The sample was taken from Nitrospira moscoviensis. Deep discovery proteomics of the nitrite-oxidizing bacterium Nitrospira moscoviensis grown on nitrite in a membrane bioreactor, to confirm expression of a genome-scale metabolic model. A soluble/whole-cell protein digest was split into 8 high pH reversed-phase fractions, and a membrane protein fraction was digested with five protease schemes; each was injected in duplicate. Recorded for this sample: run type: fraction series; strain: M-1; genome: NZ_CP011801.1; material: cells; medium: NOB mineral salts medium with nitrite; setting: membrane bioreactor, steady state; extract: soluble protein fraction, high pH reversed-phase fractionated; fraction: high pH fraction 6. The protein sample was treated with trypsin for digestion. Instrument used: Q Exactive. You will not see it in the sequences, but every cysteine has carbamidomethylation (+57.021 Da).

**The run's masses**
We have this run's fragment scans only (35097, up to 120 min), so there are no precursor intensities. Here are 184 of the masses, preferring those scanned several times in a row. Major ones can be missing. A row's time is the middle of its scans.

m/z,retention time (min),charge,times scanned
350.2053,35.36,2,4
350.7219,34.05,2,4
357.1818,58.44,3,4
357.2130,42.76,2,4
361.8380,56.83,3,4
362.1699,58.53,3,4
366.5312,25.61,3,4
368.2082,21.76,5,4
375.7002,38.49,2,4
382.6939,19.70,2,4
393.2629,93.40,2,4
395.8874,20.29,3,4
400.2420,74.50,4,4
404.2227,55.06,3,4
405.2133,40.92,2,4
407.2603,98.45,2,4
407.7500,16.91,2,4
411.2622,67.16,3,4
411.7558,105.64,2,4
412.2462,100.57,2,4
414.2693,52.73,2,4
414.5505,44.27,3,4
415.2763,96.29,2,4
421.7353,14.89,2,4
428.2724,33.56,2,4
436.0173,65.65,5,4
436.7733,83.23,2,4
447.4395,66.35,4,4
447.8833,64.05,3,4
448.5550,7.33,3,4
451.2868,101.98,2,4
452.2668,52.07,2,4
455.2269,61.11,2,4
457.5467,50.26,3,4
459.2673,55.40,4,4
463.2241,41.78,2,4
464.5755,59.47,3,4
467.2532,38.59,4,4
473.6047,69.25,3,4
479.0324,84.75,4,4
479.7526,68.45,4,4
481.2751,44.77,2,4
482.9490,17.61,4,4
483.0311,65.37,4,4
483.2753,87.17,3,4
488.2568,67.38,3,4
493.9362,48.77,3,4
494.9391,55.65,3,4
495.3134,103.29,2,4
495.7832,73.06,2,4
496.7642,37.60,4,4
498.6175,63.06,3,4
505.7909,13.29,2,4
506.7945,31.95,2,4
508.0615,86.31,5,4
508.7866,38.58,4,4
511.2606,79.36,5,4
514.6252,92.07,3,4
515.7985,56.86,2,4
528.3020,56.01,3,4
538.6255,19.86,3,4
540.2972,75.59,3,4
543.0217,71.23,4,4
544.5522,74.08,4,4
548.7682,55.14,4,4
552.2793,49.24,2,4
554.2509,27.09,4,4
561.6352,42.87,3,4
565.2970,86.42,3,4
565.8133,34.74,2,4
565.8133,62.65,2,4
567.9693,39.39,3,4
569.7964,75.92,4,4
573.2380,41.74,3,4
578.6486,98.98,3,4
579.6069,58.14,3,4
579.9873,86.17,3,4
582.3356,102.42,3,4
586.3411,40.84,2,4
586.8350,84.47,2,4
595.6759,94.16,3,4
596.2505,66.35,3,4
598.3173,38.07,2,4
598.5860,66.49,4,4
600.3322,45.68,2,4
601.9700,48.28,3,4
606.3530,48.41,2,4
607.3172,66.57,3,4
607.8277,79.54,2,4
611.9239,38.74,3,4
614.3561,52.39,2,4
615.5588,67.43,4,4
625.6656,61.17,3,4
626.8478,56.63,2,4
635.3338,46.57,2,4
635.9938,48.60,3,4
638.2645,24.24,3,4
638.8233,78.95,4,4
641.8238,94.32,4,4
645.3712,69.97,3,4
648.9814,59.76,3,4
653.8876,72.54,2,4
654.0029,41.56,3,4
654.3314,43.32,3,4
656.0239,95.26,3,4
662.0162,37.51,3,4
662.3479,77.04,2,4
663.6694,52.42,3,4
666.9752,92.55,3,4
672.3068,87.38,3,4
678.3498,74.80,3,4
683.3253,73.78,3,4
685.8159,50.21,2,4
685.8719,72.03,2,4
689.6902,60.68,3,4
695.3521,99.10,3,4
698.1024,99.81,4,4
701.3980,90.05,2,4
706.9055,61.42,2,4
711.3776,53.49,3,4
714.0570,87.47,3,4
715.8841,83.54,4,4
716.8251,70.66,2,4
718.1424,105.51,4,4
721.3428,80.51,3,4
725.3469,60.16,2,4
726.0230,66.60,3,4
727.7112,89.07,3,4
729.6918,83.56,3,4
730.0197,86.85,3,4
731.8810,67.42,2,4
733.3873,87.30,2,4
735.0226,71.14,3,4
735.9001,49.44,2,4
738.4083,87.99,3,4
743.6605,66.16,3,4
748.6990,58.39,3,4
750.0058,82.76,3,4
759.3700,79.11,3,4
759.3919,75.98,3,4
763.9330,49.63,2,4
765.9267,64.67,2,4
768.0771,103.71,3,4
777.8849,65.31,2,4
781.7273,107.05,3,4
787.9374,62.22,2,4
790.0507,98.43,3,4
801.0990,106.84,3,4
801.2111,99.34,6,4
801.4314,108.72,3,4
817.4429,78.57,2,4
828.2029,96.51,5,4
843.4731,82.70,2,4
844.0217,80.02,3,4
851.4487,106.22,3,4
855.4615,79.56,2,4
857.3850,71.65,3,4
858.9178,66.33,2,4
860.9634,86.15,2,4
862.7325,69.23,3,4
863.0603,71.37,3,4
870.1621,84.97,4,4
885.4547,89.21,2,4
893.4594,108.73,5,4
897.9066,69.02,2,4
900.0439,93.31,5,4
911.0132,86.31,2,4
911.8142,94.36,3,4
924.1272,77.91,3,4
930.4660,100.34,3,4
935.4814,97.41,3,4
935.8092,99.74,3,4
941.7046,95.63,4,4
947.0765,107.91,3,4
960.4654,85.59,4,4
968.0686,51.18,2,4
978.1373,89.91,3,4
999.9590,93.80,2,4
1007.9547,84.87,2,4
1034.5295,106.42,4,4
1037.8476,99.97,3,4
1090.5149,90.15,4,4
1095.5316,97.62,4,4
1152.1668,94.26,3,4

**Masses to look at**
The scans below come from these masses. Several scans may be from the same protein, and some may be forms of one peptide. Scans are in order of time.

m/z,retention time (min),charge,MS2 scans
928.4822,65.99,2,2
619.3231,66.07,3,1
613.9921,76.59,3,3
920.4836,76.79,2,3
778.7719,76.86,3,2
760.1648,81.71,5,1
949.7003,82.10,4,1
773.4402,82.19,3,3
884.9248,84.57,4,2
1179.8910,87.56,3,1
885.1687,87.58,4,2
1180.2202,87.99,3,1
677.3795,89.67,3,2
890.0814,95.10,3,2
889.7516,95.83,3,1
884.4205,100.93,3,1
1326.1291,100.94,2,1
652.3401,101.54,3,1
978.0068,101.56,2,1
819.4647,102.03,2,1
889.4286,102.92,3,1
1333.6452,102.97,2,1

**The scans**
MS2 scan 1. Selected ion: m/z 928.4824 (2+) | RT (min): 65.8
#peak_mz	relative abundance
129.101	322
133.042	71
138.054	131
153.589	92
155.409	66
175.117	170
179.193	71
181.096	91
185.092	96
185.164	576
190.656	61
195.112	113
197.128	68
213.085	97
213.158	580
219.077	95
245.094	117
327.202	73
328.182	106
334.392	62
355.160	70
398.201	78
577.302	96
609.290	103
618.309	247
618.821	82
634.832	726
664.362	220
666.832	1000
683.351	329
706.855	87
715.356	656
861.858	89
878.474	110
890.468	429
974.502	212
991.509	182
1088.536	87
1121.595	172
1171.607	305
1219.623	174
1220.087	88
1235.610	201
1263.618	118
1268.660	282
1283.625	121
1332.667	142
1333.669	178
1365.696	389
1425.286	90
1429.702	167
Marked peaks: y(1) +R = 175.117, y(6) = 664.362, y(8) +PE = 890.468, y(9) +T = 991.509, y(11) +PM[+15.9949] = 1235.610, y(11)++ = 618.309, y(12) +P = 1332.667, y(12)++ = 666.832, y(13) +P = 1429.702, y(13)++ = 715.356, b(2) +VL = 213.158, b(12) = 1263.618, y(9)-NH3 = 974.502, y(11)-CH4SO = 1171.607, y(11)-H2O++ = 609.290, y(12)-CH4SO = 1268.660, y(12)-CH4SO++ = 634.832, a(2) = 185.164, internal-DP-CO = 185.092, internal-PP = 195.112, internal-DP = 213.085, internal-PM[+15.9949] = 245.094, internal-LVD = 328.182, internal-PEAG = 355.160, y(12) 13C = 1333.669
Call: VLVDPPPM[+15.9949]TPEAGTFIR
How sure: almost certain, 99%

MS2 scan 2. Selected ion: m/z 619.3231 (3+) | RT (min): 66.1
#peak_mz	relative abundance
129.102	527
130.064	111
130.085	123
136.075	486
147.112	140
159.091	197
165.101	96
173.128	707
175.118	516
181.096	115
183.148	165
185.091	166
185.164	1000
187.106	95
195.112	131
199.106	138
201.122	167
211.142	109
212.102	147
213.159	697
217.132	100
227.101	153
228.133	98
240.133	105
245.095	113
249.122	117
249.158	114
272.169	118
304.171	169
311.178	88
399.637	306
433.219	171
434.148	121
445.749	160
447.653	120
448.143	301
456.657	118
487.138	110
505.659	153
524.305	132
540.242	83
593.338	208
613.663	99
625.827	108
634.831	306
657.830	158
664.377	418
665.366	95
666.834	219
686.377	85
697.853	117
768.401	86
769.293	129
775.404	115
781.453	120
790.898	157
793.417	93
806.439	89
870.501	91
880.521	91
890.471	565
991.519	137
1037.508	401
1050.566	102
The same neutral mass as scan 1, in a different charge state and at about the same time. The peaks in common include scan 1's b(2), y(1), y(6), y(8), y(9) and y(12)++.
Marked peaks: y(1) +R = 175.118, y(5) = 593.338, y(6) +A = 664.377, y(7) +E = 793.417, y(8) +P = 890.471, y(9) +T = 991.519, y(12)++ +PPM[+15.9949] = 666.834, b(2) +VL = 213.159, b(5) +VDP = 524.305, y(7)-H2O = 775.404, y(12)-CH4SO++ = 634.831, y(12)-H2O++ = 657.830, a(2) = 185.164, internal-PPPM[+15.9949]T = 540.242
Call: VLVDPPPM[+15.9949]TPEAGTFIR
How sure: almost certain, 99%

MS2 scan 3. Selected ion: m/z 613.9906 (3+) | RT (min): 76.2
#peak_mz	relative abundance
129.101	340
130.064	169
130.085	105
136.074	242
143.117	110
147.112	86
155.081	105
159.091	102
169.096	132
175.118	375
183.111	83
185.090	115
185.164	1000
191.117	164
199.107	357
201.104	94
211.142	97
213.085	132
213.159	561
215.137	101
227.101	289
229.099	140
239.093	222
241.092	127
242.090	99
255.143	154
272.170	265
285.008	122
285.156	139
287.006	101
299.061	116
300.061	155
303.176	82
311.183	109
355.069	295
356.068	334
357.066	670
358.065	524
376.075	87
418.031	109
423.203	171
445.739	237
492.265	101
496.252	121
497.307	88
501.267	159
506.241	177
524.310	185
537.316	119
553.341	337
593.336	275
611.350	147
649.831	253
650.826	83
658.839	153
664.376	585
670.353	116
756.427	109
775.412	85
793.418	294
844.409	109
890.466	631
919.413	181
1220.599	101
Relative to scan 2, the neutral mass is about 16.00 Da lighter. Recurring here: scan 2's b(2), b(5), y(1), y(5), y(6), y(7) and y(8). Moved by the same mass, divided by the ion's charge: that scan's y(12)++ to 658.839.
Marked peaks: y(1) +R = 175.118, y(5) = 593.336, y(6) +A = 664.376, y(7) +E = 793.418, y(8) +P = 890.466, y(8)++ = 445.739, y(12)++ = 658.839, b(2) +VL = 213.159, b(5) +VDP = 524.310, y(7)-H2O = 775.412, y(12)-H2O++ = 649.831, a(2) = 185.164, internal-PPPM = 423.203
Call: VLVDPPPMTPEAGTFIR
How sure: highly likely, 90%

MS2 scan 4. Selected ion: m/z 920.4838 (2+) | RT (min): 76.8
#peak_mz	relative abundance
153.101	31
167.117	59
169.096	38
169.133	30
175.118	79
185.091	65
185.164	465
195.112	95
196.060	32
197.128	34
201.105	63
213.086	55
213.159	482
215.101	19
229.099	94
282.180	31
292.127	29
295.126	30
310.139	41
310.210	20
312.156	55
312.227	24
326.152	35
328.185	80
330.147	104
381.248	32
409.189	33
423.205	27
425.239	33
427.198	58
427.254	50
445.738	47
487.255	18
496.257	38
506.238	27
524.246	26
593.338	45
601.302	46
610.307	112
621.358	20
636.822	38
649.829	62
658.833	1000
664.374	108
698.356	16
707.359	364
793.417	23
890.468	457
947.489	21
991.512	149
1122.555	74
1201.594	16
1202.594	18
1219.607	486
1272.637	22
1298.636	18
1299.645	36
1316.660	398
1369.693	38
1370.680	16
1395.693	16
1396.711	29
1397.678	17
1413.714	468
Same neutral mass as scan 3, in a different charge state. Recurring here: that scan's b(2), y(1), y(5), y(6), y(7), y(8), y(8)++ and y(12)++.
Marked peaks: y(1) +R = 175.118, y(5) = 593.338, y(6) +A = 664.374, y(7) +E = 793.417, y(8) +P = 890.468, y(8)++ = 445.738, y(9) +T = 991.512, y(9)++ = 496.257, y(10) +M = 1122.555, y(11) +P = 1219.607, y(11)++ = 610.307, y(12) +P = 1316.660, y(12)++ = 658.833, y(13) +P = 1413.714, y(13)++ = 707.359, b(2) +VL = 213.159, b(3) +V = 312.227, b(4) +D = 427.254, b(6) +PP = 621.358, y(9)-H2O++ = 487.255, y(11)-H2O = 1201.594, y(11)-H2O++ = 601.302, y(12)-NH3 = 1299.645, y(12)-H2O++ = 649.829, y(13)-H2O = 1395.693, y(13)-H2O++ = 698.356, a(2) = 185.164, internal-PP-CO = 167.117, internal-DP-CO = 185.091, internal-PP = 195.112, internal-PM-CO = 201.105, internal-DP = 213.086, internal-VD = 215.101, internal-PM = 229.099, internal-DPP = 310.139, internal-VDP = 312.156, internal-PPM = 326.152, internal-LVD = 328.185, internal-PMT = 330.147, internal-PPPM = 423.205, internal-LVDP = 425.239, internal-PPMT = 427.198, y(11)-H2O 13C = 1202.594
Call: VLVDPPPMTPEAGTFIR
How sure: almost certain, 99%

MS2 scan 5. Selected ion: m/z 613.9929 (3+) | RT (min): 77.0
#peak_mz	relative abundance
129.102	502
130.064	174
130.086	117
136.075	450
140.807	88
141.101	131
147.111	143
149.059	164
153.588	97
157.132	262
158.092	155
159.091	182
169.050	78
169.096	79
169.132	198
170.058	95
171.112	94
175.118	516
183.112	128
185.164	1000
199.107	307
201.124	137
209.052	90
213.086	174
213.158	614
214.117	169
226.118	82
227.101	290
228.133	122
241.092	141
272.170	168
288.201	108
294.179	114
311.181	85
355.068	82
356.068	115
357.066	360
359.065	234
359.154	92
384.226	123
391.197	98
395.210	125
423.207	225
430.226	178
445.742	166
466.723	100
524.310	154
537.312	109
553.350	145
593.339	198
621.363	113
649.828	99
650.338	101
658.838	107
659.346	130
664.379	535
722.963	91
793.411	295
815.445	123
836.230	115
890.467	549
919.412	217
Same neutral mass as scan 4, in a different charge state and at about the same time. Recurring here: scan 4's b(6), y(1), y(5), y(6), y(7), y(8), y(8)++ and y(12)++.
Marked peaks: y(1) +R = 175.118, y(2) +I = 288.201, y(5) +GTF = 593.339, y(6) +A = 664.379, y(7) +E = 793.411, y(8) +P = 890.467, y(8)++ = 445.742, y(12)++ = 658.838, b(2) +VL = 213.158, b(5) +VDP = 524.310, b(6) +P = 621.363, y(1)-NH3 = 158.092, y(12)-H2O++ = 649.828, a(2) = 185.164, internal-EAGT = 359.154, internal-PPPM = 423.207
Call: VLVDPPPMTPEAGTFIR
How sure: almost certain, 99%

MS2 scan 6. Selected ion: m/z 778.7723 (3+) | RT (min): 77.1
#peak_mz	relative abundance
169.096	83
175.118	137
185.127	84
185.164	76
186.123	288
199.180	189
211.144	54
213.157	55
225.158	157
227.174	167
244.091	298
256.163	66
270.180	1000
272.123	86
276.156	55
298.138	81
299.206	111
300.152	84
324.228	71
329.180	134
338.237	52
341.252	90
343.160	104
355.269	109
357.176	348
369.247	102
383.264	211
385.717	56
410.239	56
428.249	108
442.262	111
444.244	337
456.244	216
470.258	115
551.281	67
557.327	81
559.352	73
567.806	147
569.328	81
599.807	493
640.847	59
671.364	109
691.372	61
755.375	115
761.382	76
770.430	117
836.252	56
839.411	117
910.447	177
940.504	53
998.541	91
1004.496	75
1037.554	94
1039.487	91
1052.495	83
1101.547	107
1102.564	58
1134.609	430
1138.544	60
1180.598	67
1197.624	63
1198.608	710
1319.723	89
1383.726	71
Marked peaks: y(2) +EK = 276.156, y(4) +PA = 444.244, y(5) +L = 557.327, y(7) +GM[+15.9949] = 761.382, y(10) +GSV = 1004.496, y(11) +P = 1101.547, y(11)++ = 551.281, y(12) +P = 1198.608, y(12)++ = 599.807, y(14) +GK = 1383.726, b(3) +GVL = 270.180, b(4) +I = 383.264, y(3)-H2O = 329.180, y(10)-CH4SO = 940.504, y(11)-CH4SO = 1037.554, y(12)-CH4SO = 1134.609, y(12)-H2O = 1180.598, y(12)-CH4SO++ = 567.806, y(14)-CH4SO = 1319.723, a(4) = 355.269, internal-GDA = 244.091, internal-VGD = 272.123, internal-PAE = 298.138, internal-IGK = 299.206, internal-DAL = 300.152, internal-VGDA = 343.160, internal-GDAL = 357.176
Call: GVLIVGDALIGKPPGSVGM[+15.9949]LPAEK
How sure: highly likely, 90%

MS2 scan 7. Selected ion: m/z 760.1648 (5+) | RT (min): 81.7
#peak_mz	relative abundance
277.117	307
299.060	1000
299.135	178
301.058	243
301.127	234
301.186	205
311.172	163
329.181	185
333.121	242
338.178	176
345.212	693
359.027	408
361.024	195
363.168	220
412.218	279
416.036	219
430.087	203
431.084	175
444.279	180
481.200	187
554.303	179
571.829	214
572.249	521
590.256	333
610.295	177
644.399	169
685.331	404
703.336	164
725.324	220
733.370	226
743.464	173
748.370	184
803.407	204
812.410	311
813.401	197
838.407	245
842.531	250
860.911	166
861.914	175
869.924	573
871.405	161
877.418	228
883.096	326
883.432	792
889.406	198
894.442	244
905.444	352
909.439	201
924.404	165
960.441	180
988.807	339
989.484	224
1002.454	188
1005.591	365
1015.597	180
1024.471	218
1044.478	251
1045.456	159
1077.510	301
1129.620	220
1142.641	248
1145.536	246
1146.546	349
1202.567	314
Marked peaks: y(3) +TPK = 345.212, y(4) +V = 444.279, y(6) +TV = 644.399, y(7) +V = 743.464, y(8) +V = 842.531, y(9) +Y = 1005.591, y(10) +H = 1142.641, y(10)++ = 571.829, y(12)++ +CY = 733.370, y(14)++ +GT = 812.410, y(15)++ +N[+0.9840] = 869.924, y(16)++ +A = 905.444, y(20)++ = 1145.536, y(23)+++ +PFL = 883.096, b(3) +EKA = 329.181, b(5) +TC = 590.256, b(6) +L = 703.336, b(8) +EG = 889.406, b(9) +A = 960.441, y(14)-H2O++ = 803.407, y(15)-H2O++ = 860.911, b(3)-H2O = 311.172, b(4)-H2O = 412.218, b(5)-H2O = 572.249, b(6)-H2O = 685.331, a(3) = 301.186, internal-YH = 301.127, internal-ATC = 333.121, internal-LHDD = 481.200, internal-PFLHD = 610.295, internal-PFLHDD = 725.324, y(23)+++ 13C = 883.432
Call: EKATCLEGATSPFLHDDLAN[+0.9840]GTCYHYVVTVVTPK via the M+2 peak
How sure: highly likely, 90%

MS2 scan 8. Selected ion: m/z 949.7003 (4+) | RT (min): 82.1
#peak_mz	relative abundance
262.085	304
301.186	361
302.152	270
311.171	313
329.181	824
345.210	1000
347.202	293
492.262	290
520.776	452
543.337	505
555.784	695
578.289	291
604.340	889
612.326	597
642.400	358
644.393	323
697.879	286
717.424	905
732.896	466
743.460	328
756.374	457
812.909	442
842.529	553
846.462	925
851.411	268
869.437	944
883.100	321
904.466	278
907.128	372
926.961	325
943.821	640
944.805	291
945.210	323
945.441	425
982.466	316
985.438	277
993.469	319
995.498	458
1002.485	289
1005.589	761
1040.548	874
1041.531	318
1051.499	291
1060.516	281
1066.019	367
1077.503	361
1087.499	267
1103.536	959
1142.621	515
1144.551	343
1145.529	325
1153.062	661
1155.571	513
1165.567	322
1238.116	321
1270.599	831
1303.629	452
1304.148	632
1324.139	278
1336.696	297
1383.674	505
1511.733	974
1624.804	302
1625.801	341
Marked peaks: y(3) +TPK = 345.210, y(6) +TVV = 644.393, y(7) +V = 743.460, y(8) +V = 842.529, y(9) +Y = 1005.589, y(20)++ = 1145.529, y(23)++ +PFL = 1324.139, y(23)+++ = 883.100, b(3) +EKA = 329.181, b(18)++ = 993.469, b(3)-H2O = 311.171, b(20)-H2O++ = 1077.503, a(3) = 301.186
Call: EKATCLEGATSPFLHDDLAN[+0.9840]GTCYHYVVTVVTPK via the M+1 peak
How sure: highly likely, 90%

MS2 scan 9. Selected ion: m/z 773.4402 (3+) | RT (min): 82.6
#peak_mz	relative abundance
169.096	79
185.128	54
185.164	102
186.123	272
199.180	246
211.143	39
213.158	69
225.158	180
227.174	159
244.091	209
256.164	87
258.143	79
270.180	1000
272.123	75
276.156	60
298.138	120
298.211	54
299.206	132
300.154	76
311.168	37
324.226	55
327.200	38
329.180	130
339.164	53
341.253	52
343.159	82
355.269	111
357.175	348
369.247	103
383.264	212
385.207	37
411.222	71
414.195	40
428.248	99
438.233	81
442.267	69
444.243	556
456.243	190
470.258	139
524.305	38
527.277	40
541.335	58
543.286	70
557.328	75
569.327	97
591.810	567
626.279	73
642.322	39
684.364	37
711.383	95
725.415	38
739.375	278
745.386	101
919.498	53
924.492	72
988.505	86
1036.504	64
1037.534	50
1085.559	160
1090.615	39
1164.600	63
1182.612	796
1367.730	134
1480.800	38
Compared with scan 6, the neutral mass is about 16.00 Da lighter. Shared peaks include scan 6's b(3), b(4), y(2), y(4) and y(5). Moved by the same mass, divided by the ion's charge: scan 6's y(7) to 745.386, y(10) to 988.505, y(11) to 1085.559, y(11)++ to 543.286, y(12) to 1182.612.
Marked peaks: y(2) +EK = 276.156, y(4) +PA = 444.243, y(5) +L = 557.328, y(7) +GM = 745.386, y(10) +GSV = 988.505, y(11) +P = 1085.559, y(11)++ = 543.286, y(12) +P = 1182.612, y(12)++ = 591.810, y(14) +GK = 1367.730, y(14)++ = 684.364, y(15) +I = 1480.800, b(3) +GVL = 270.180, b(4) +I = 383.264, b(8) = 725.415, y(2)-H2O = 258.143, y(3)-H2O = 329.180, y(12)-H2O = 1164.600, a(4) = 355.269, internal-PA = 169.096, internal-AL = 185.128, internal-VL-CO = 185.164, internal-GK = 186.123, internal-LI-CO = 199.180, internal-LP = 211.143, internal-VL = 213.158, internal-LI = 227.174, internal-GDA = 244.091, internal-VGD = 272.123, internal-PAE = 298.138, internal-ALI = 298.211, internal-IGK = 299.206, internal-DAL = 300.154, internal-PPGS = 339.164, internal-VGDA = 343.159, internal-GDAL = 357.175, internal-IVGD = 385.207, internal-LPAE = 411.222, internal-PPGSV = 438.233
Call: GVLIVGDALIGKPPGSVGMLPAEK
How sure: almost certain, 99%

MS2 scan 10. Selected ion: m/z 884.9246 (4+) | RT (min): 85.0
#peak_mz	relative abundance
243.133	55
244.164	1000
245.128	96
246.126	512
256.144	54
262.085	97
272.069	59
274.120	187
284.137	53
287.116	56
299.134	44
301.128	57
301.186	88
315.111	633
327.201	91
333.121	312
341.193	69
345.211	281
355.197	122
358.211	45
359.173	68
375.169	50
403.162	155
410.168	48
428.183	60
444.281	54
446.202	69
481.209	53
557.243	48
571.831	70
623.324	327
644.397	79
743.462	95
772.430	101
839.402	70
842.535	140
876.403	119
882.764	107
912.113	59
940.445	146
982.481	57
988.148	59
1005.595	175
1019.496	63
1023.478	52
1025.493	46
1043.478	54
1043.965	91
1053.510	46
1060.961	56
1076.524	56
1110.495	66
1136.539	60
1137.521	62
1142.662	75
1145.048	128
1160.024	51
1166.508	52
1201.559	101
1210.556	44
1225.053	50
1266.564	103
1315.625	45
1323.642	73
Marked peaks: y(2) +PK = 244.164, y(3) +T = 345.211, y(4) +V = 444.281, y(6) +TV = 644.397, y(7) +V = 743.462, y(8) +V = 842.535, y(9) +Y = 1005.595, y(10) +H = 1142.662, y(10)++ = 571.831, y(19)++ = 1076.524, y(20)++ +H = 1145.048, y(23)++ +PFL = 1323.642, y(23)+++ = 882.764, y(27)+++ = 988.148, b(3) +ATC = 333.121, b(4) +L = 446.202, b(23)++ = 1266.564, y(3)-H2O = 327.201, y(20)-NH3++ = 1136.539, b(3)-H2O = 315.111, b(5)-H2O = 557.243, internal-LE = 243.133, internal-PF = 245.128, internal-CL-CO = 246.126, internal-TC = 262.085, internal-CL = 274.120, internal-YH = 301.128, internal-PFL = 358.211, internal-TCL = 375.169, internal-CLE = 403.162
Call: ATCLEGATSPFLHDDLANGTCYHYVVTVVTPK
How sure: highly likely, 90%

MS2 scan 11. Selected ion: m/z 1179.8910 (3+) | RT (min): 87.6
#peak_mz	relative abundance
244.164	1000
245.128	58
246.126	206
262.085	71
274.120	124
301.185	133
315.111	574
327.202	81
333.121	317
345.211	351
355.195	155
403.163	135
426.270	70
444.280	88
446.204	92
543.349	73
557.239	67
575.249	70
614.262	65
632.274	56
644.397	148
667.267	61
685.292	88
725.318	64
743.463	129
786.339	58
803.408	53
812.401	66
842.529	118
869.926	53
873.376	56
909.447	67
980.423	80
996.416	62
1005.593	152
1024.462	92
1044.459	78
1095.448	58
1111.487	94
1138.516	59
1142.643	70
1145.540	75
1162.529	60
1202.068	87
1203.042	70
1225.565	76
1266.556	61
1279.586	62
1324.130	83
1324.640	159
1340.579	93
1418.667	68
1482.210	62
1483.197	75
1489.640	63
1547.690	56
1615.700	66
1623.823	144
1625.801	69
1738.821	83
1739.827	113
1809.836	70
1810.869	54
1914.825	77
Compared with scan 10, this peptide measures about 0.98 Da heavier. Recurring here: scan 10's y(2), y(3), y(4), y(6), y(7), y(8), y(9) and y(10). Shifted by that mass, divided by the ion's charge: scan 10's y(20)++ to 1145.540, y(23)++ to 1324.130.
Marked peaks: y(2) +PK = 244.164, y(3) +T = 345.211, y(4) +V = 444.280, y(5) +V = 543.349, y(6) +T = 644.397, y(7) +V = 743.463, y(8) +V = 842.529, y(9) +Y = 1005.593, y(10) +H = 1142.643, y(14) = 1623.823, y(14)++ = 812.401, y(15) +N[+0.9840] = 1738.821, y(15)++ = 869.926, y(20)++ = 1145.540, y(21)++ +L = 1202.068, y(23)++ +PF = 1324.130, y(27)++ = 1482.210, b(3) +ATC = 333.121, b(4) +L = 446.204, b(5) +E = 575.249, b(6) +G = 632.274, b(15) = 1615.700, b(18) +LAN[+0.9840] = 1914.825, b(28)++ = 1547.690, y(3)-H2O = 327.202, y(4)-H2O = 426.270, y(14)-H2O++ = 803.408, b(3)-H2O = 315.111, b(5)-H2O = 557.239, b(6)-H2O = 614.262, b(7)-H2O = 685.292, b(8)-H2O = 786.339, b(9)-H2O = 873.376, b(27)-NH3++ = 1489.640, internal-PF = 245.128, internal-CL-CO = 246.126, internal-TC = 262.085, internal-CL = 274.120, internal-CLE = 403.163, internal-PFLHDD = 725.318, y(23)++ 13C = 1324.640, y(15) 13C = 1739.827
Call: ATCLEGATSPFLHDDLAN[+0.9840]GTCYHYVVTVVTPK
How sure: almost certain, 99%

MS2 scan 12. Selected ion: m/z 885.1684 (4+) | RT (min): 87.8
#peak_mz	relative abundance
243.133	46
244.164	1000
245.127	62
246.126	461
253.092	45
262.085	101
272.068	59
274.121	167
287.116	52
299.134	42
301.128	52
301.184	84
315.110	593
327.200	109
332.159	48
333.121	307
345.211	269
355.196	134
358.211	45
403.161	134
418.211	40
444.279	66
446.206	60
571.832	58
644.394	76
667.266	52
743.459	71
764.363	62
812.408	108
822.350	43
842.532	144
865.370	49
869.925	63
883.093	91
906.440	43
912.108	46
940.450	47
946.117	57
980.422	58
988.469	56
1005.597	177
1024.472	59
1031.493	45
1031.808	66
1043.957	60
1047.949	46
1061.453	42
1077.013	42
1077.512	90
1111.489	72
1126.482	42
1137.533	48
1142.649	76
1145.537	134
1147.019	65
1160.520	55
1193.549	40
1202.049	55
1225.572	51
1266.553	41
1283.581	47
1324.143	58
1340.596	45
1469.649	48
The same neutral mass as scan 11, in a different charge state and at about the same time. The peaks in common include scan 11's y(7), y(8), y(9), y(10), y(14)++, y(15)++, y(20)++ and y(23)++.
Marked peaks: y(2) +PK = 244.164, y(3) +T = 345.211, y(4) +V = 444.279, y(6) +TV = 644.394, y(7) +V = 743.459, y(8) +V = 842.532, y(9) +Y = 1005.597, y(10) +H = 1142.649, y(10)++ = 571.832, y(14)++ = 812.408, y(15)++ +N[+0.9840] = 869.925, y(19)++ = 1077.013, y(20)++ +H = 1145.537, y(23)++ +PFL = 1324.143, y(23)+++ = 883.093, y(24)+++ +S = 912.108, y(27)+++ +GAT = 988.469, y(28)+++ +E = 1031.493, b(3) +ATC = 333.121, b(4) +L = 446.206, y(3)-H2O = 327.200, b(3)-H2O = 315.110, a(4) = 418.211, internal-LE = 243.133, internal-PF = 245.127, internal-CL-CO = 246.126, internal-HD = 253.092, internal-TC = 262.085, internal-CL = 274.121, internal-YH = 301.128, internal-SPF = 332.159, internal-PFL = 358.211, internal-CLE = 403.161, y(19)++ 13C = 1077.512
Call: ATCLEGATSPFLHDDLAN[+0.9840]GTCYHYVVTVVTPK
How sure: almost certain, 98%

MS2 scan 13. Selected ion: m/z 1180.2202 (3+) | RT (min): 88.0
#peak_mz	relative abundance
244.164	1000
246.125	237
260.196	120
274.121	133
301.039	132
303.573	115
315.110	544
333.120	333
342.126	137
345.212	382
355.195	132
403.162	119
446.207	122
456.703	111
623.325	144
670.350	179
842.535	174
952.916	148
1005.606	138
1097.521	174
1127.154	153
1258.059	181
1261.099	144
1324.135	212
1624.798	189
Marked peaks: y(2) +PK = 244.164, y(3) +T = 345.212, y(8) = 842.535, y(9) +Y = 1005.606, y(23)++ = 1324.135, b(3) +ATC = 333.120, b(4) +L = 446.207, b(3)-H2O = 315.110, internal-CL-CO = 246.125, internal-CL = 274.121, internal-CLE = 403.162
Call: ATCLEGATSPFLHDDLAN[+0.9840]GTCYHYVVTVVTPK via the M+1 peak
How sure: about even, 60%
Competing matches: another sequence or form - about even, 40%

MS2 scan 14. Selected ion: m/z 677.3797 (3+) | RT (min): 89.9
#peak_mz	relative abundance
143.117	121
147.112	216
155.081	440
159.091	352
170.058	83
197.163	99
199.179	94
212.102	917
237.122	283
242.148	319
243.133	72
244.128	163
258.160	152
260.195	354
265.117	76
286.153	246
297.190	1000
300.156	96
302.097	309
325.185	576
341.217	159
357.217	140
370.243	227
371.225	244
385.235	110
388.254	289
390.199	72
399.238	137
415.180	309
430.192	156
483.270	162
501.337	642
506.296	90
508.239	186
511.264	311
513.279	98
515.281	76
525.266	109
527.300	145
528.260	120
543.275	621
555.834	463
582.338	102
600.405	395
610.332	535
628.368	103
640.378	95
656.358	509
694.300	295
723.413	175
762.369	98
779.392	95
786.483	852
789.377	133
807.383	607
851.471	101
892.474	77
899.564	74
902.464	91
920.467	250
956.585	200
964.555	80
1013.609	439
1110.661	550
Marked peaks: y(1) +K = 147.112, y(2) +L = 260.195, y(3) +Q = 388.254, y(4) +I = 501.337, y(5) +V = 600.405, y(6) +W = 786.483, y(7) +I = 899.564, y(8) +G = 956.585, y(9) +G = 1013.609, y(10) +P = 1110.661, y(10)++ = 555.834, b(2) +TY = 265.117, b(4) +KD = 508.239, b(6) +GE = 694.300, b(7) +L = 807.383, b(8) +L = 920.467, y(3)-H2O = 370.243, y(3)-NH3 = 371.225, y(6)-NH3++ = 385.235, b(7)-H2O = 789.377, b(8)-H2O = 902.464, a(2) = 237.122, a(7) = 779.392, a(8) = 892.474, internal-PG = 155.081, internal-PGG = 212.102, internal-IQ = 242.148, internal-EL = 243.133, internal-KD = 244.128, internal-WV-CO = 258.160, internal-WV = 286.153, internal-GEL = 300.156, internal-DGE = 302.097, internal-LPGG = 325.185, internal-VIQ = 341.217, internal-IWV = 399.238, internal-DGEL = 415.180, internal-KDGE = 430.192, internal-PGGIW = 511.264, internal-PGGIWV = 610.332, imm W = 159.091
Call: TYKDGELLPGGIWVIQLK
How sure: almost certain, 99%

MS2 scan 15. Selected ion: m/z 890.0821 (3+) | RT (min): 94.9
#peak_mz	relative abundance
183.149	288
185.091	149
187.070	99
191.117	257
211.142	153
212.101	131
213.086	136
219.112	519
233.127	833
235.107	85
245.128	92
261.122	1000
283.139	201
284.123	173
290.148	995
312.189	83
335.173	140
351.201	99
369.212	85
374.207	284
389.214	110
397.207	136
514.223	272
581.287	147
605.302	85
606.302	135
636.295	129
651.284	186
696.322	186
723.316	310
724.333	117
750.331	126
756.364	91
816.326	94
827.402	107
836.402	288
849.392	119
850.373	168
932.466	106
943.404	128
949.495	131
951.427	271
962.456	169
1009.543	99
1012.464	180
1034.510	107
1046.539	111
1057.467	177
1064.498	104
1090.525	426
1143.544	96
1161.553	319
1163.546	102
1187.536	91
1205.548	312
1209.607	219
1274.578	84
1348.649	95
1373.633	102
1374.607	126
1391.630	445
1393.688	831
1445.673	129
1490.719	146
Marked peaks: y(5) = 636.295, y(6) +S = 723.316, y(7) +L = 836.402, y(8) +L = 949.495, y(10) +PY = 1209.607, y(10)++ = 605.302, y(12) +PS = 1393.688, b(2) +GE = 187.070, b(9) = 943.404, b(12) +M[+15.9949]AI = 1274.578, y(8)-NH3 = 932.466
Call: GESPESQEVM[+15.9949]AIPSPYLLSMCIGR via the M+1 peak
How sure: highly likely, 90%

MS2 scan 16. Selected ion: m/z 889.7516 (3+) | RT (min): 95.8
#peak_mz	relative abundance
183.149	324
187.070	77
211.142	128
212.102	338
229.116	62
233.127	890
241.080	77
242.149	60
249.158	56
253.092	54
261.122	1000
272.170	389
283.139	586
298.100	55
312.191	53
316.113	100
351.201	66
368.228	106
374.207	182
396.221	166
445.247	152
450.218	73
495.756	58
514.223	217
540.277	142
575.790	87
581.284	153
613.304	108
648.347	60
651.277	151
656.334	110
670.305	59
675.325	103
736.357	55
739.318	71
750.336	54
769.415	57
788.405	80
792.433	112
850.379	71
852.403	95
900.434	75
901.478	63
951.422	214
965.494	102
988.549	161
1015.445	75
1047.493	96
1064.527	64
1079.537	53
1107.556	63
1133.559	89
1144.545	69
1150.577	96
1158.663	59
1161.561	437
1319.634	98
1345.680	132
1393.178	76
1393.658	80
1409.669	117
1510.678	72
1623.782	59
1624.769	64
Marked peaks: y(6) = 739.318, y(7) +L = 852.403, y(8) +L = 965.494, y(10)++ +PY = 613.304, b(2) +GE = 187.070, y(6)-CH4SO = 675.325, y(12)-CH4SO = 1345.680, y(14)-H2O++ = 788.405
Call: GESPESQEVMAIPSPYLLSM[+15.9949]CIGR
How sure: highly likely, 90%

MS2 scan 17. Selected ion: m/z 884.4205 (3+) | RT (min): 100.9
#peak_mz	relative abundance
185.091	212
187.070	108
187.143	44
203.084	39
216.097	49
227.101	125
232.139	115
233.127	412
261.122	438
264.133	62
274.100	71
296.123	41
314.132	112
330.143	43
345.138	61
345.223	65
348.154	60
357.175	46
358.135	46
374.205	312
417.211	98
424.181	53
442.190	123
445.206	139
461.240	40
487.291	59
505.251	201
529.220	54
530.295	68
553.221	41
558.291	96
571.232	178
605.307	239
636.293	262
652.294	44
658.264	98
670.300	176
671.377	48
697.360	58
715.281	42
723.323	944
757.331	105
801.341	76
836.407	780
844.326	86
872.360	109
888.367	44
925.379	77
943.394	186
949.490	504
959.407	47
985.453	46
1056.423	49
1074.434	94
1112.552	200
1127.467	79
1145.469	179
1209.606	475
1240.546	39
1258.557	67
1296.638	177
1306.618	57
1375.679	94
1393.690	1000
Relative to scan 16, this peptide measures about 15.99 Da lighter. The peaks in common include scan 16's b(2). Shifted by that mass, divided by the ion's charge: scan 16's y(6) to 723.323, y(7) to 836.407, y(8) to 949.490, y(10)++ to 605.307.
Marked peaks: y(2) +GR = 232.139, y(3) +I = 345.223, y(4) +C = 505.251, y(5) +M = 636.293, y(6) +S = 723.323, y(7) +L = 836.407, y(8) +L = 949.490, y(9) +Y = 1112.552, y(10) +P = 1209.606, y(10)++ = 605.307, y(11) +S = 1296.638, y(12) +P = 1393.690, b(2) +GE = 187.070, b(3) +S = 274.100, b(7) = 715.281, b(8) +E = 844.326, b(9) +V = 943.394, b(10) +M = 1074.434, b(11) +A = 1145.469, b(12) +I = 1258.557, y(12)-H2O = 1375.679, b(9)-H2O = 925.379, b(10)-H2O = 1056.423, b(11)-H2O = 1127.467, b(12)-H2O = 1240.546, internal-SP = 185.091, internal-MA = 203.084, internal-SQ = 216.097, internal-PE = 227.101, internal-PY-CO = 233.127, internal-PY = 261.122, internal-ESP-H2O = 296.123, internal-ESP = 314.132, internal-SPY-H2O = 330.143, internal-ESQ = 345.138, internal-SPY = 348.154, internal-QEV = 357.175, internal-PYL = 374.205, internal-PESQ = 442.190, internal-PSPY = 445.206, internal-SPYL = 461.240, internal-PYLL = 487.291, internal-PSPYL = 558.291, internal-PESQE = 571.232, internal-PESQEV = 670.300, internal-PSPYLL = 671.377
Call: GESPESQEVMAIPSPYLLSMCIGR
How sure: almost certain, 99%

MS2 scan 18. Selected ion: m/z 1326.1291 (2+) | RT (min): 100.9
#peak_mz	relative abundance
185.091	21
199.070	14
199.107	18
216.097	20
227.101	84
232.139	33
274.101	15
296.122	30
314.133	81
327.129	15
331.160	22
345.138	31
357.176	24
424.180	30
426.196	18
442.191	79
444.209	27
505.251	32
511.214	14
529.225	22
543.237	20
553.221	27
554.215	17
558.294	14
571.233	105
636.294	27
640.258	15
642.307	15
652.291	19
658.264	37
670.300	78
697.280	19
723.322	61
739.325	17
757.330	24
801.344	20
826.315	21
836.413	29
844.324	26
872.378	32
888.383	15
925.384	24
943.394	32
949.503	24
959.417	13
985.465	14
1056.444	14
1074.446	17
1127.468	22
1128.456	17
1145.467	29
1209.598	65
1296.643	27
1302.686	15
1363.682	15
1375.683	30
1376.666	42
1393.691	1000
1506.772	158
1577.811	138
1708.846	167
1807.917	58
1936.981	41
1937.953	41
The same neutral mass as scan 17, at another charge and at about the same time. Shared peaks include scan 17's y(4), y(5), y(6), y(7), y(8), y(10), y(11) and y(12).
Marked peaks: y(2) +GR = 232.139, y(4) +CI = 505.251, y(5) +M = 636.294, y(6) +S = 723.322, y(7) +L = 836.413, y(8) +L = 949.503, y(10) +PY = 1209.598, y(11) +S = 1296.643, y(12) +P = 1393.691, y(13) +I = 1506.772, y(14) +A = 1577.811, y(15) +M = 1708.846, y(16) +V = 1807.917, y(17) +E = 1936.981, b(3) +GES = 274.101, b(8) = 844.324, b(9) +V = 943.394, b(10) +M = 1074.446, b(11) +A = 1145.467, y(12)-H2O = 1375.683, y(12)-NH3 = 1376.666, b(7)-H2O = 697.280, b(8)-H2O = 826.315, b(9)-H2O = 925.384, b(11)-H2O = 1127.468, b(11)-NH3 = 1128.456, internal-SP = 185.091, internal-PE-CO = 199.107, internal-SQ = 216.097, internal-PE = 227.101, internal-ESP-H2O = 296.122, internal-ESP = 314.133, internal-ESQ-H2O = 327.129, internal-ESQ = 345.138, internal-QEV = 357.176, internal-PESQ = 442.191, internal-SQEV = 444.209, internal-PESQE = 571.233, internal-PESQEV = 670.300
Call: GESPESQEVMAIPSPYLLSMCIGR
How sure: almost certain, 99%

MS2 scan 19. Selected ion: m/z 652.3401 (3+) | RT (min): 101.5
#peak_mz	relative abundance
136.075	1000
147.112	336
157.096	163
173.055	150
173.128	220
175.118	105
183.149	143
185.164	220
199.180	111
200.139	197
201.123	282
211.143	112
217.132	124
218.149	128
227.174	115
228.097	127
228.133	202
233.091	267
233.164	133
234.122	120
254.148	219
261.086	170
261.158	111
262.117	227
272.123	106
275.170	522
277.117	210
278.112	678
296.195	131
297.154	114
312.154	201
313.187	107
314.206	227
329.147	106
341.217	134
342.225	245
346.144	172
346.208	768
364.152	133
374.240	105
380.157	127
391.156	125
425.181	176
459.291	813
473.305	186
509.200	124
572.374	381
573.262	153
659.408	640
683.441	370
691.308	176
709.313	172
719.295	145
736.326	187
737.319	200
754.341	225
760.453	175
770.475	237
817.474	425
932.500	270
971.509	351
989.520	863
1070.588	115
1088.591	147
Marked peaks: y(1) +K = 147.112, y(2) +A = 218.149, y(3) +G = 275.170, y(4) +A = 346.208, y(5) +L = 459.291, y(6) +I = 572.374, y(7) +S = 659.408, y(8) +T = 760.453, y(9) +G = 817.474, y(10) +D = 932.500, y(11) +G = 989.520, y(12) +V = 1088.591, b(2) +YN = 278.112, b(3) +F = 425.181, b(6) +ESL = 754.341, y(2)-H2O = 200.139, y(2)-NH3 = 201.123, y(11)-H2O = 971.509, y(12)-H2O = 1070.588, b(2)-NH3 = 261.086, b(6)-H2O = 736.326, internal-VG = 157.096, internal-GD = 173.055, internal-LL-CO = 199.180, internal-LL = 227.174, internal-NF-CO = 234.122, internal-NF = 262.117, internal-VGD = 272.123, internal-FE = 277.117, internal-SLL-H2O = 296.195, internal-LAGA = 313.187, internal-SLL = 314.206, internal-FES = 364.152, imm Y = 136.075
Call: YNFESLLVGDGTSILAGAK
How sure: almost certain, 99%

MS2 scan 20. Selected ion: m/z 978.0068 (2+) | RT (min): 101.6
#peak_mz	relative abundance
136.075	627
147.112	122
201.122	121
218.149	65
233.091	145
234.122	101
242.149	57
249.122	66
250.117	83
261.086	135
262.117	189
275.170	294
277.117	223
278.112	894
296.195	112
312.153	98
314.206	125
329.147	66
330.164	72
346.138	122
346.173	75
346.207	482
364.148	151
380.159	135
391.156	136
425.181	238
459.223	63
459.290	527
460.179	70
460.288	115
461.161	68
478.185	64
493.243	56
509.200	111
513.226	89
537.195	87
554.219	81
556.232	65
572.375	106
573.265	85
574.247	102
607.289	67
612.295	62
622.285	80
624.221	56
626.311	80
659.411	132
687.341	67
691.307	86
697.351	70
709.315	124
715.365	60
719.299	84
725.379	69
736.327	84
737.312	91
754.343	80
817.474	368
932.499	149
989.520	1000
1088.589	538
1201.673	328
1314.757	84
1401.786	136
Same neutral mass as scan 19, in a different charge state and at about the same time. The peaks in common include that scan's y(4), y(5), y(6), y(7), y(9), y(10), y(11) and y(12).
Marked peaks: y(1) +K = 147.112, y(2) +A = 218.149, y(3) +G = 275.170, y(4) +A = 346.207, y(5) +L = 459.290, y(6) +I = 572.375, y(7) +S = 659.411, y(9) +GT = 817.474, y(10) +D = 932.499, y(11) +G = 989.520, y(12) +V = 1088.589, y(13) +L = 1201.673, y(14) +L = 1314.757, y(15) +S = 1401.786, b(2) +YN = 278.112, b(3) +F = 425.181, b(4) +E = 554.219, b(6) +SL = 754.343, y(2)-NH3 = 201.122, b(2)-NH3 = 261.086, b(4)-NH3 = 537.195, b(5)-NH3 = 624.221, b(6)-H2O = 736.327, b(6)-NH3 = 737.312, a(2) = 250.117, internal-NF-CO = 234.122, internal-LAG = 242.149, internal-FE-CO = 249.122, internal-NF = 262.117, internal-FE = 277.117, internal-SLL-H2O = 296.195, internal-ESL-H2O = 312.153, internal-SLL = 314.206, internal-ESL = 330.164, internal-FES-H2O = 346.138, internal-FES = 364.148, internal-NFE = 391.156, imm Y = 136.075
Call: YNFESLLVGDGTSILAGAK
How sure: almost certain, 99%

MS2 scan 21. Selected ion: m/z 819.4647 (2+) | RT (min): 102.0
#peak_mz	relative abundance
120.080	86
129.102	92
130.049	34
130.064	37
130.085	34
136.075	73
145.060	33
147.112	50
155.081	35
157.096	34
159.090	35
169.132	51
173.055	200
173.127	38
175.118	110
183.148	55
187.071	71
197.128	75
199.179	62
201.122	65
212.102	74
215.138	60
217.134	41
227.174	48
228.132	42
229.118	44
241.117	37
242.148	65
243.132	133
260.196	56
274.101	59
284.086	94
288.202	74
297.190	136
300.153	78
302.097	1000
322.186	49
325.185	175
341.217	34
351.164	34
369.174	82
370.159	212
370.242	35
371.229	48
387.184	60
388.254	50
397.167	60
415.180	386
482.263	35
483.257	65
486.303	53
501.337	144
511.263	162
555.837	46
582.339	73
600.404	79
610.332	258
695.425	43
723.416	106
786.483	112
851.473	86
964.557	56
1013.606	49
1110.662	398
Relative to scan 14, the neutral mass is about 392.20 Da lighter. The peaks in common include that scan's y(2), y(3), y(4), y(5), y(6), y(9), y(10) and y(10)++. Moved by the same mass: scan 14's b(6) to 302.097 (b(3) here), b(7) to 415.180 (b(4) here).
Marked peaks: y(1) +K = 147.112, y(2) +L = 260.196, y(3) +Q = 388.254, y(4) +I = 501.337, y(5) +V = 600.404, y(6) +W = 786.483, y(9) +GGI = 1013.606, y(10) +P = 1110.662, y(10)++ = 555.837, b(2) +DG = 173.055, b(3) +E = 302.097, b(4) +L = 415.180, y(1)-H2O = 129.102, y(1)-NH3 = 130.085, y(3)-H2O = 370.242, y(3)-NH3 = 371.229, b(3)-H2O = 284.086, b(4)-H2O = 397.167, a(2) = 145.060, a(3) = 274.101, a(4) = 387.184, internal-PG = 155.081, internal-GE = 187.071, internal-LL-CO = 199.179, internal-PGG = 212.102, internal-EL-CO = 215.138, internal-LL = 227.174, internal-GGI = 228.132, internal-IQ = 242.148, internal-EL = 243.132, internal-GEL = 300.153, internal-LPGG = 325.185, internal-VIQ = 341.217, internal-PGGIW = 511.263, internal-PGGIWV = 610.332, imm W = 159.090
Call: DGELLPGGIWVIQLK
How sure: almost certain, 99%

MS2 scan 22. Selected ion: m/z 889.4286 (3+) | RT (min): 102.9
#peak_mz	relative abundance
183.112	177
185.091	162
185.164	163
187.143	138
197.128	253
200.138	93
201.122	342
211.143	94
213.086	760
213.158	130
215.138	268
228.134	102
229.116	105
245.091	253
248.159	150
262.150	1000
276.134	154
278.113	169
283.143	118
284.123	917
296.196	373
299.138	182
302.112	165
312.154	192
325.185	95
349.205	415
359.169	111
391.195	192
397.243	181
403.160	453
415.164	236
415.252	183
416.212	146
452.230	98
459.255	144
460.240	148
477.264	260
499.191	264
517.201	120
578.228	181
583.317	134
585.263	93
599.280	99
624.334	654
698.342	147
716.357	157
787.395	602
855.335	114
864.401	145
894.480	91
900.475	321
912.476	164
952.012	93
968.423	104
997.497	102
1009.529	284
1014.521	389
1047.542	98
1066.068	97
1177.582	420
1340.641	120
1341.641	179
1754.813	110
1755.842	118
Marked peaks: y(2) +TK = 248.159, y(3) +T = 349.205, y(4) +Q = 477.264, y(5) +F = 624.334, y(6) +Y = 787.395, y(7) +L = 900.475, y(8) +N = 1014.521, y(9) +Y = 1177.582, y(10) +Y = 1340.641, y(14) = 1754.813, b(2) +VT = 201.122, b(4) +IT = 415.252, b(6) +WD = 716.357, b(8) +PV = 912.476, b(9) +P = 1009.529, y(4)-H2O = 459.255, y(4)-NH3 = 460.240, y(8)-NH3 = 997.497, b(2)-H2O = 183.112, b(3)-H2O = 296.196, b(4)-H2O = 397.243, b(5)-H2O = 583.317, b(6)-H2O = 698.342, internal-DP-CO = 185.091, internal-TI-CO = 187.143, internal-PV = 197.128, internal-NL-CO = 200.138, internal-DP = 213.086, internal-TI = 215.138, internal-NL = 228.134, internal-FQ = 276.134, internal-YN = 278.113, internal-PDA = 284.123, internal-WD = 302.112, internal-DPV = 312.154, internal-YNL = 391.195, internal-TWD = 403.160, internal-PDAM = 415.164, internal-PDAMY = 578.228, y(10) 13C = 1341.641
Call: VTITWDPVPDAMYYNLYFQTTK
How sure: almost certain, 99%

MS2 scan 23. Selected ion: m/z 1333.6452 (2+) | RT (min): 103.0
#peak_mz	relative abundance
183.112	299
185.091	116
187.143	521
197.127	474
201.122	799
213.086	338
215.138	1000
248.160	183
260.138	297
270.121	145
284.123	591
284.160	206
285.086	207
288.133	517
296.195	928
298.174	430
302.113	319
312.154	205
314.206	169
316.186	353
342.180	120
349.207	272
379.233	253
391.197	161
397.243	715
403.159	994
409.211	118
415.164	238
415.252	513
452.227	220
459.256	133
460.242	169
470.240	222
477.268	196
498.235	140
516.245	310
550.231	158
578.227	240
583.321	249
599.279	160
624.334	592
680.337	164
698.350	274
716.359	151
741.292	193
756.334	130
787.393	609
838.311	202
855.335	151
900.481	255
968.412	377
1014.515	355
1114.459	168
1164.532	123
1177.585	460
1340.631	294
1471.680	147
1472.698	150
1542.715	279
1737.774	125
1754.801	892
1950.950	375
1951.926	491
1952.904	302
Same neutral mass as scan 22, in a different charge state and at about the same time. The peaks in common include scan 22's y(4), y(5), y(6), y(7), y(8), y(9), y(10) and y(14).
Marked peaks: y(2) +TK = 248.160, y(3) +T = 349.207, y(4) +Q = 477.268, y(5) +F = 624.334, y(6) +Y = 787.393, y(7) +L = 900.481, y(8) +N = 1014.515, y(9) +Y = 1177.585, y(10) +Y = 1340.631, y(11) +M = 1471.680, y(12) +A = 1542.715, y(14) +PD = 1754.801, b(2) +VT = 201.122, b(3) +I = 314.206, b(4) +T = 415.252, b(6) +WD = 716.359, y(4)-H2O = 459.256, y(4)-NH3 = 460.242, y(14)-NH3 = 1737.774, b(2)-H2O = 183.112, b(3)-H2O = 296.195, b(4)-H2O = 397.243, b(5)-H2O = 583.321, b(6)-H2O = 698.350, internal-DP-CO = 185.091, internal-TI-CO = 187.143, internal-PV = 197.127, internal-DP = 213.086, internal-TI = 215.138, internal-TW-CO = 260.138, internal-TW-H2O = 270.121, internal-PDA = 284.123, internal-TW = 288.133, internal-TIT-H2O = 298.174, internal-WD = 302.113, internal-DPV = 312.154, internal-TIT = 316.186, internal-YNL = 391.197, internal-TWD = 403.159, internal-PDAM = 415.164, internal-WDPV = 498.235, internal-ITWD = 516.245, internal-PDAMY = 578.227, internal-PDAMYY = 741.292
Call: VTITWDPVPDAMYYNLYFQTTK
How sure: almost certain, 99%

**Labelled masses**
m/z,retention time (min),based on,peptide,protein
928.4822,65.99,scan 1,VLVDPPPM[+15.9949]TPEAGTFIR,Metallo-beta-lactamase domain-containing protein (A0A0K2GAX6)
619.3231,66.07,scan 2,VLVDPPPM[+15.9949]TPEAGTFIR,Metallo-beta-lactamase domain-containing protein (A0A0K2GAX6)
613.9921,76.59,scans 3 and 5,VLVDPPPMTPEAGTFIR,Metallo-beta-lactamase domain-containing protein (A0A0K2GAX6)
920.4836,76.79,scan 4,VLVDPPPMTPEAGTFIR,Metallo-beta-lactamase domain-containing protein (A0A0K2GAX6)
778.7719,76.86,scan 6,GVLIVGDALIGKPPGSVGM[+15.9949]LPAEK,Metallo-beta-lactamase domain-containing protein (A0A0K2GAX6)
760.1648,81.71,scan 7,EKATCLEGATSPFLHDDLAN[+0.9840]GTCYHYVVTVVTPK via the M+2 peak,Putative NHL repeat protein (A0A0K2G9Z7)
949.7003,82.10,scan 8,EKATCLEGATSPFLHDDLAN[+0.9840]GTCYHYVVTVVTPK via the M+1 peak,Putative NHL repeat protein (A0A0K2G9Z7)
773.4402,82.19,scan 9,GVLIVGDALIGKPPGSVGMLPAEK,Metallo-beta-lactamase domain-containing protein (A0A0K2GAX6)
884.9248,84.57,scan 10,ATCLEGATSPFLHDDLANGTCYHYVVTVVTPK,Putative NHL repeat protein (A0A0K2G9Z7)
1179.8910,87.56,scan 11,ATCLEGATSPFLHDDLAN[+0.9840]GTCYHYVVTVVTPK,Putative NHL repeat protein (A0A0K2G9Z7)
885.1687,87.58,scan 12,ATCLEGATSPFLHDDLAN[+0.9840]GTCYHYVVTVVTPK,Putative NHL repeat protein (A0A0K2G9Z7)
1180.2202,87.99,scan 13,ATCLEGATSPFLHDDLAN[+0.9840]GTCYHYVVTVVTPK via the M+1 peak (uncertain),"Putative NHL repeat protein (A0A0K2G9Z7), if the peptide is right"
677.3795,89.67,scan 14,TYKDGELLPGGIWVIQLK,Metallo-beta-lactamase domain-containing protein (A0A0K2GAX6)
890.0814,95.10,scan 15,GESPESQEVM[+15.9949]AIPSPYLLSMCIGR via the M+1 peak,Putative NHL repeat protein (A0A0K2G9Z7)
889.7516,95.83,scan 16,GESPESQEVMAIPSPYLLSM[+15.9949]CIGR,Putative NHL repeat protein (A0A0K2G9Z7)
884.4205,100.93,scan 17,GESPESQEVMAIPSPYLLSMCIGR,Putative NHL repeat protein (A0A0K2G9Z7)
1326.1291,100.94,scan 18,GESPESQEVMAIPSPYLLSMCIGR,Putative NHL repeat protein (A0A0K2G9Z7)
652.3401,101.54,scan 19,YNFESLLVGDGTSILAGAK,Metallo-beta-lactamase domain-containing protein (A0A0K2GAX6)
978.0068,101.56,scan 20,YNFESLLVGDGTSILAGAK,Metallo-beta-lactamase domain-containing protein (A0A0K2GAX6)
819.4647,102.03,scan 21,DGELLPGGIWVIQLK,Metallo-beta-lactamase domain-containing protein (A0A0K2GAX6)
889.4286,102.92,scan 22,VTITWDPVPDAMYYNLYFQTTK,Putative NHL repeat protein (A0A0K2G9Z7)
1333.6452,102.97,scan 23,VTITWDPVPDAMYYNLYFQTTK,Putative NHL repeat protein (A0A0K2G9Z7)

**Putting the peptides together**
- Scans 1, 2, 3, 4, 5, 6, 9, 14, 19, 20 and 21: 5 peptides of Metallo-beta-lactamase domain-containing protein (NITMOv2_1319, A0A0K2GAX6). These scans cover residues 34-50, 97-114, 131-154 and 171-189 of its 198 residues.
- Scans 7, 8, 10, 11, 12, 15, 16, 17, 18, 22 and 23: 4 peptides of Putative NHL repeat protein (NITMOv2_1342, A0A0K2G9Z7). These scans cover residues 55-76 and 104-161 of its 989 residues. Scan 13 may belong here too.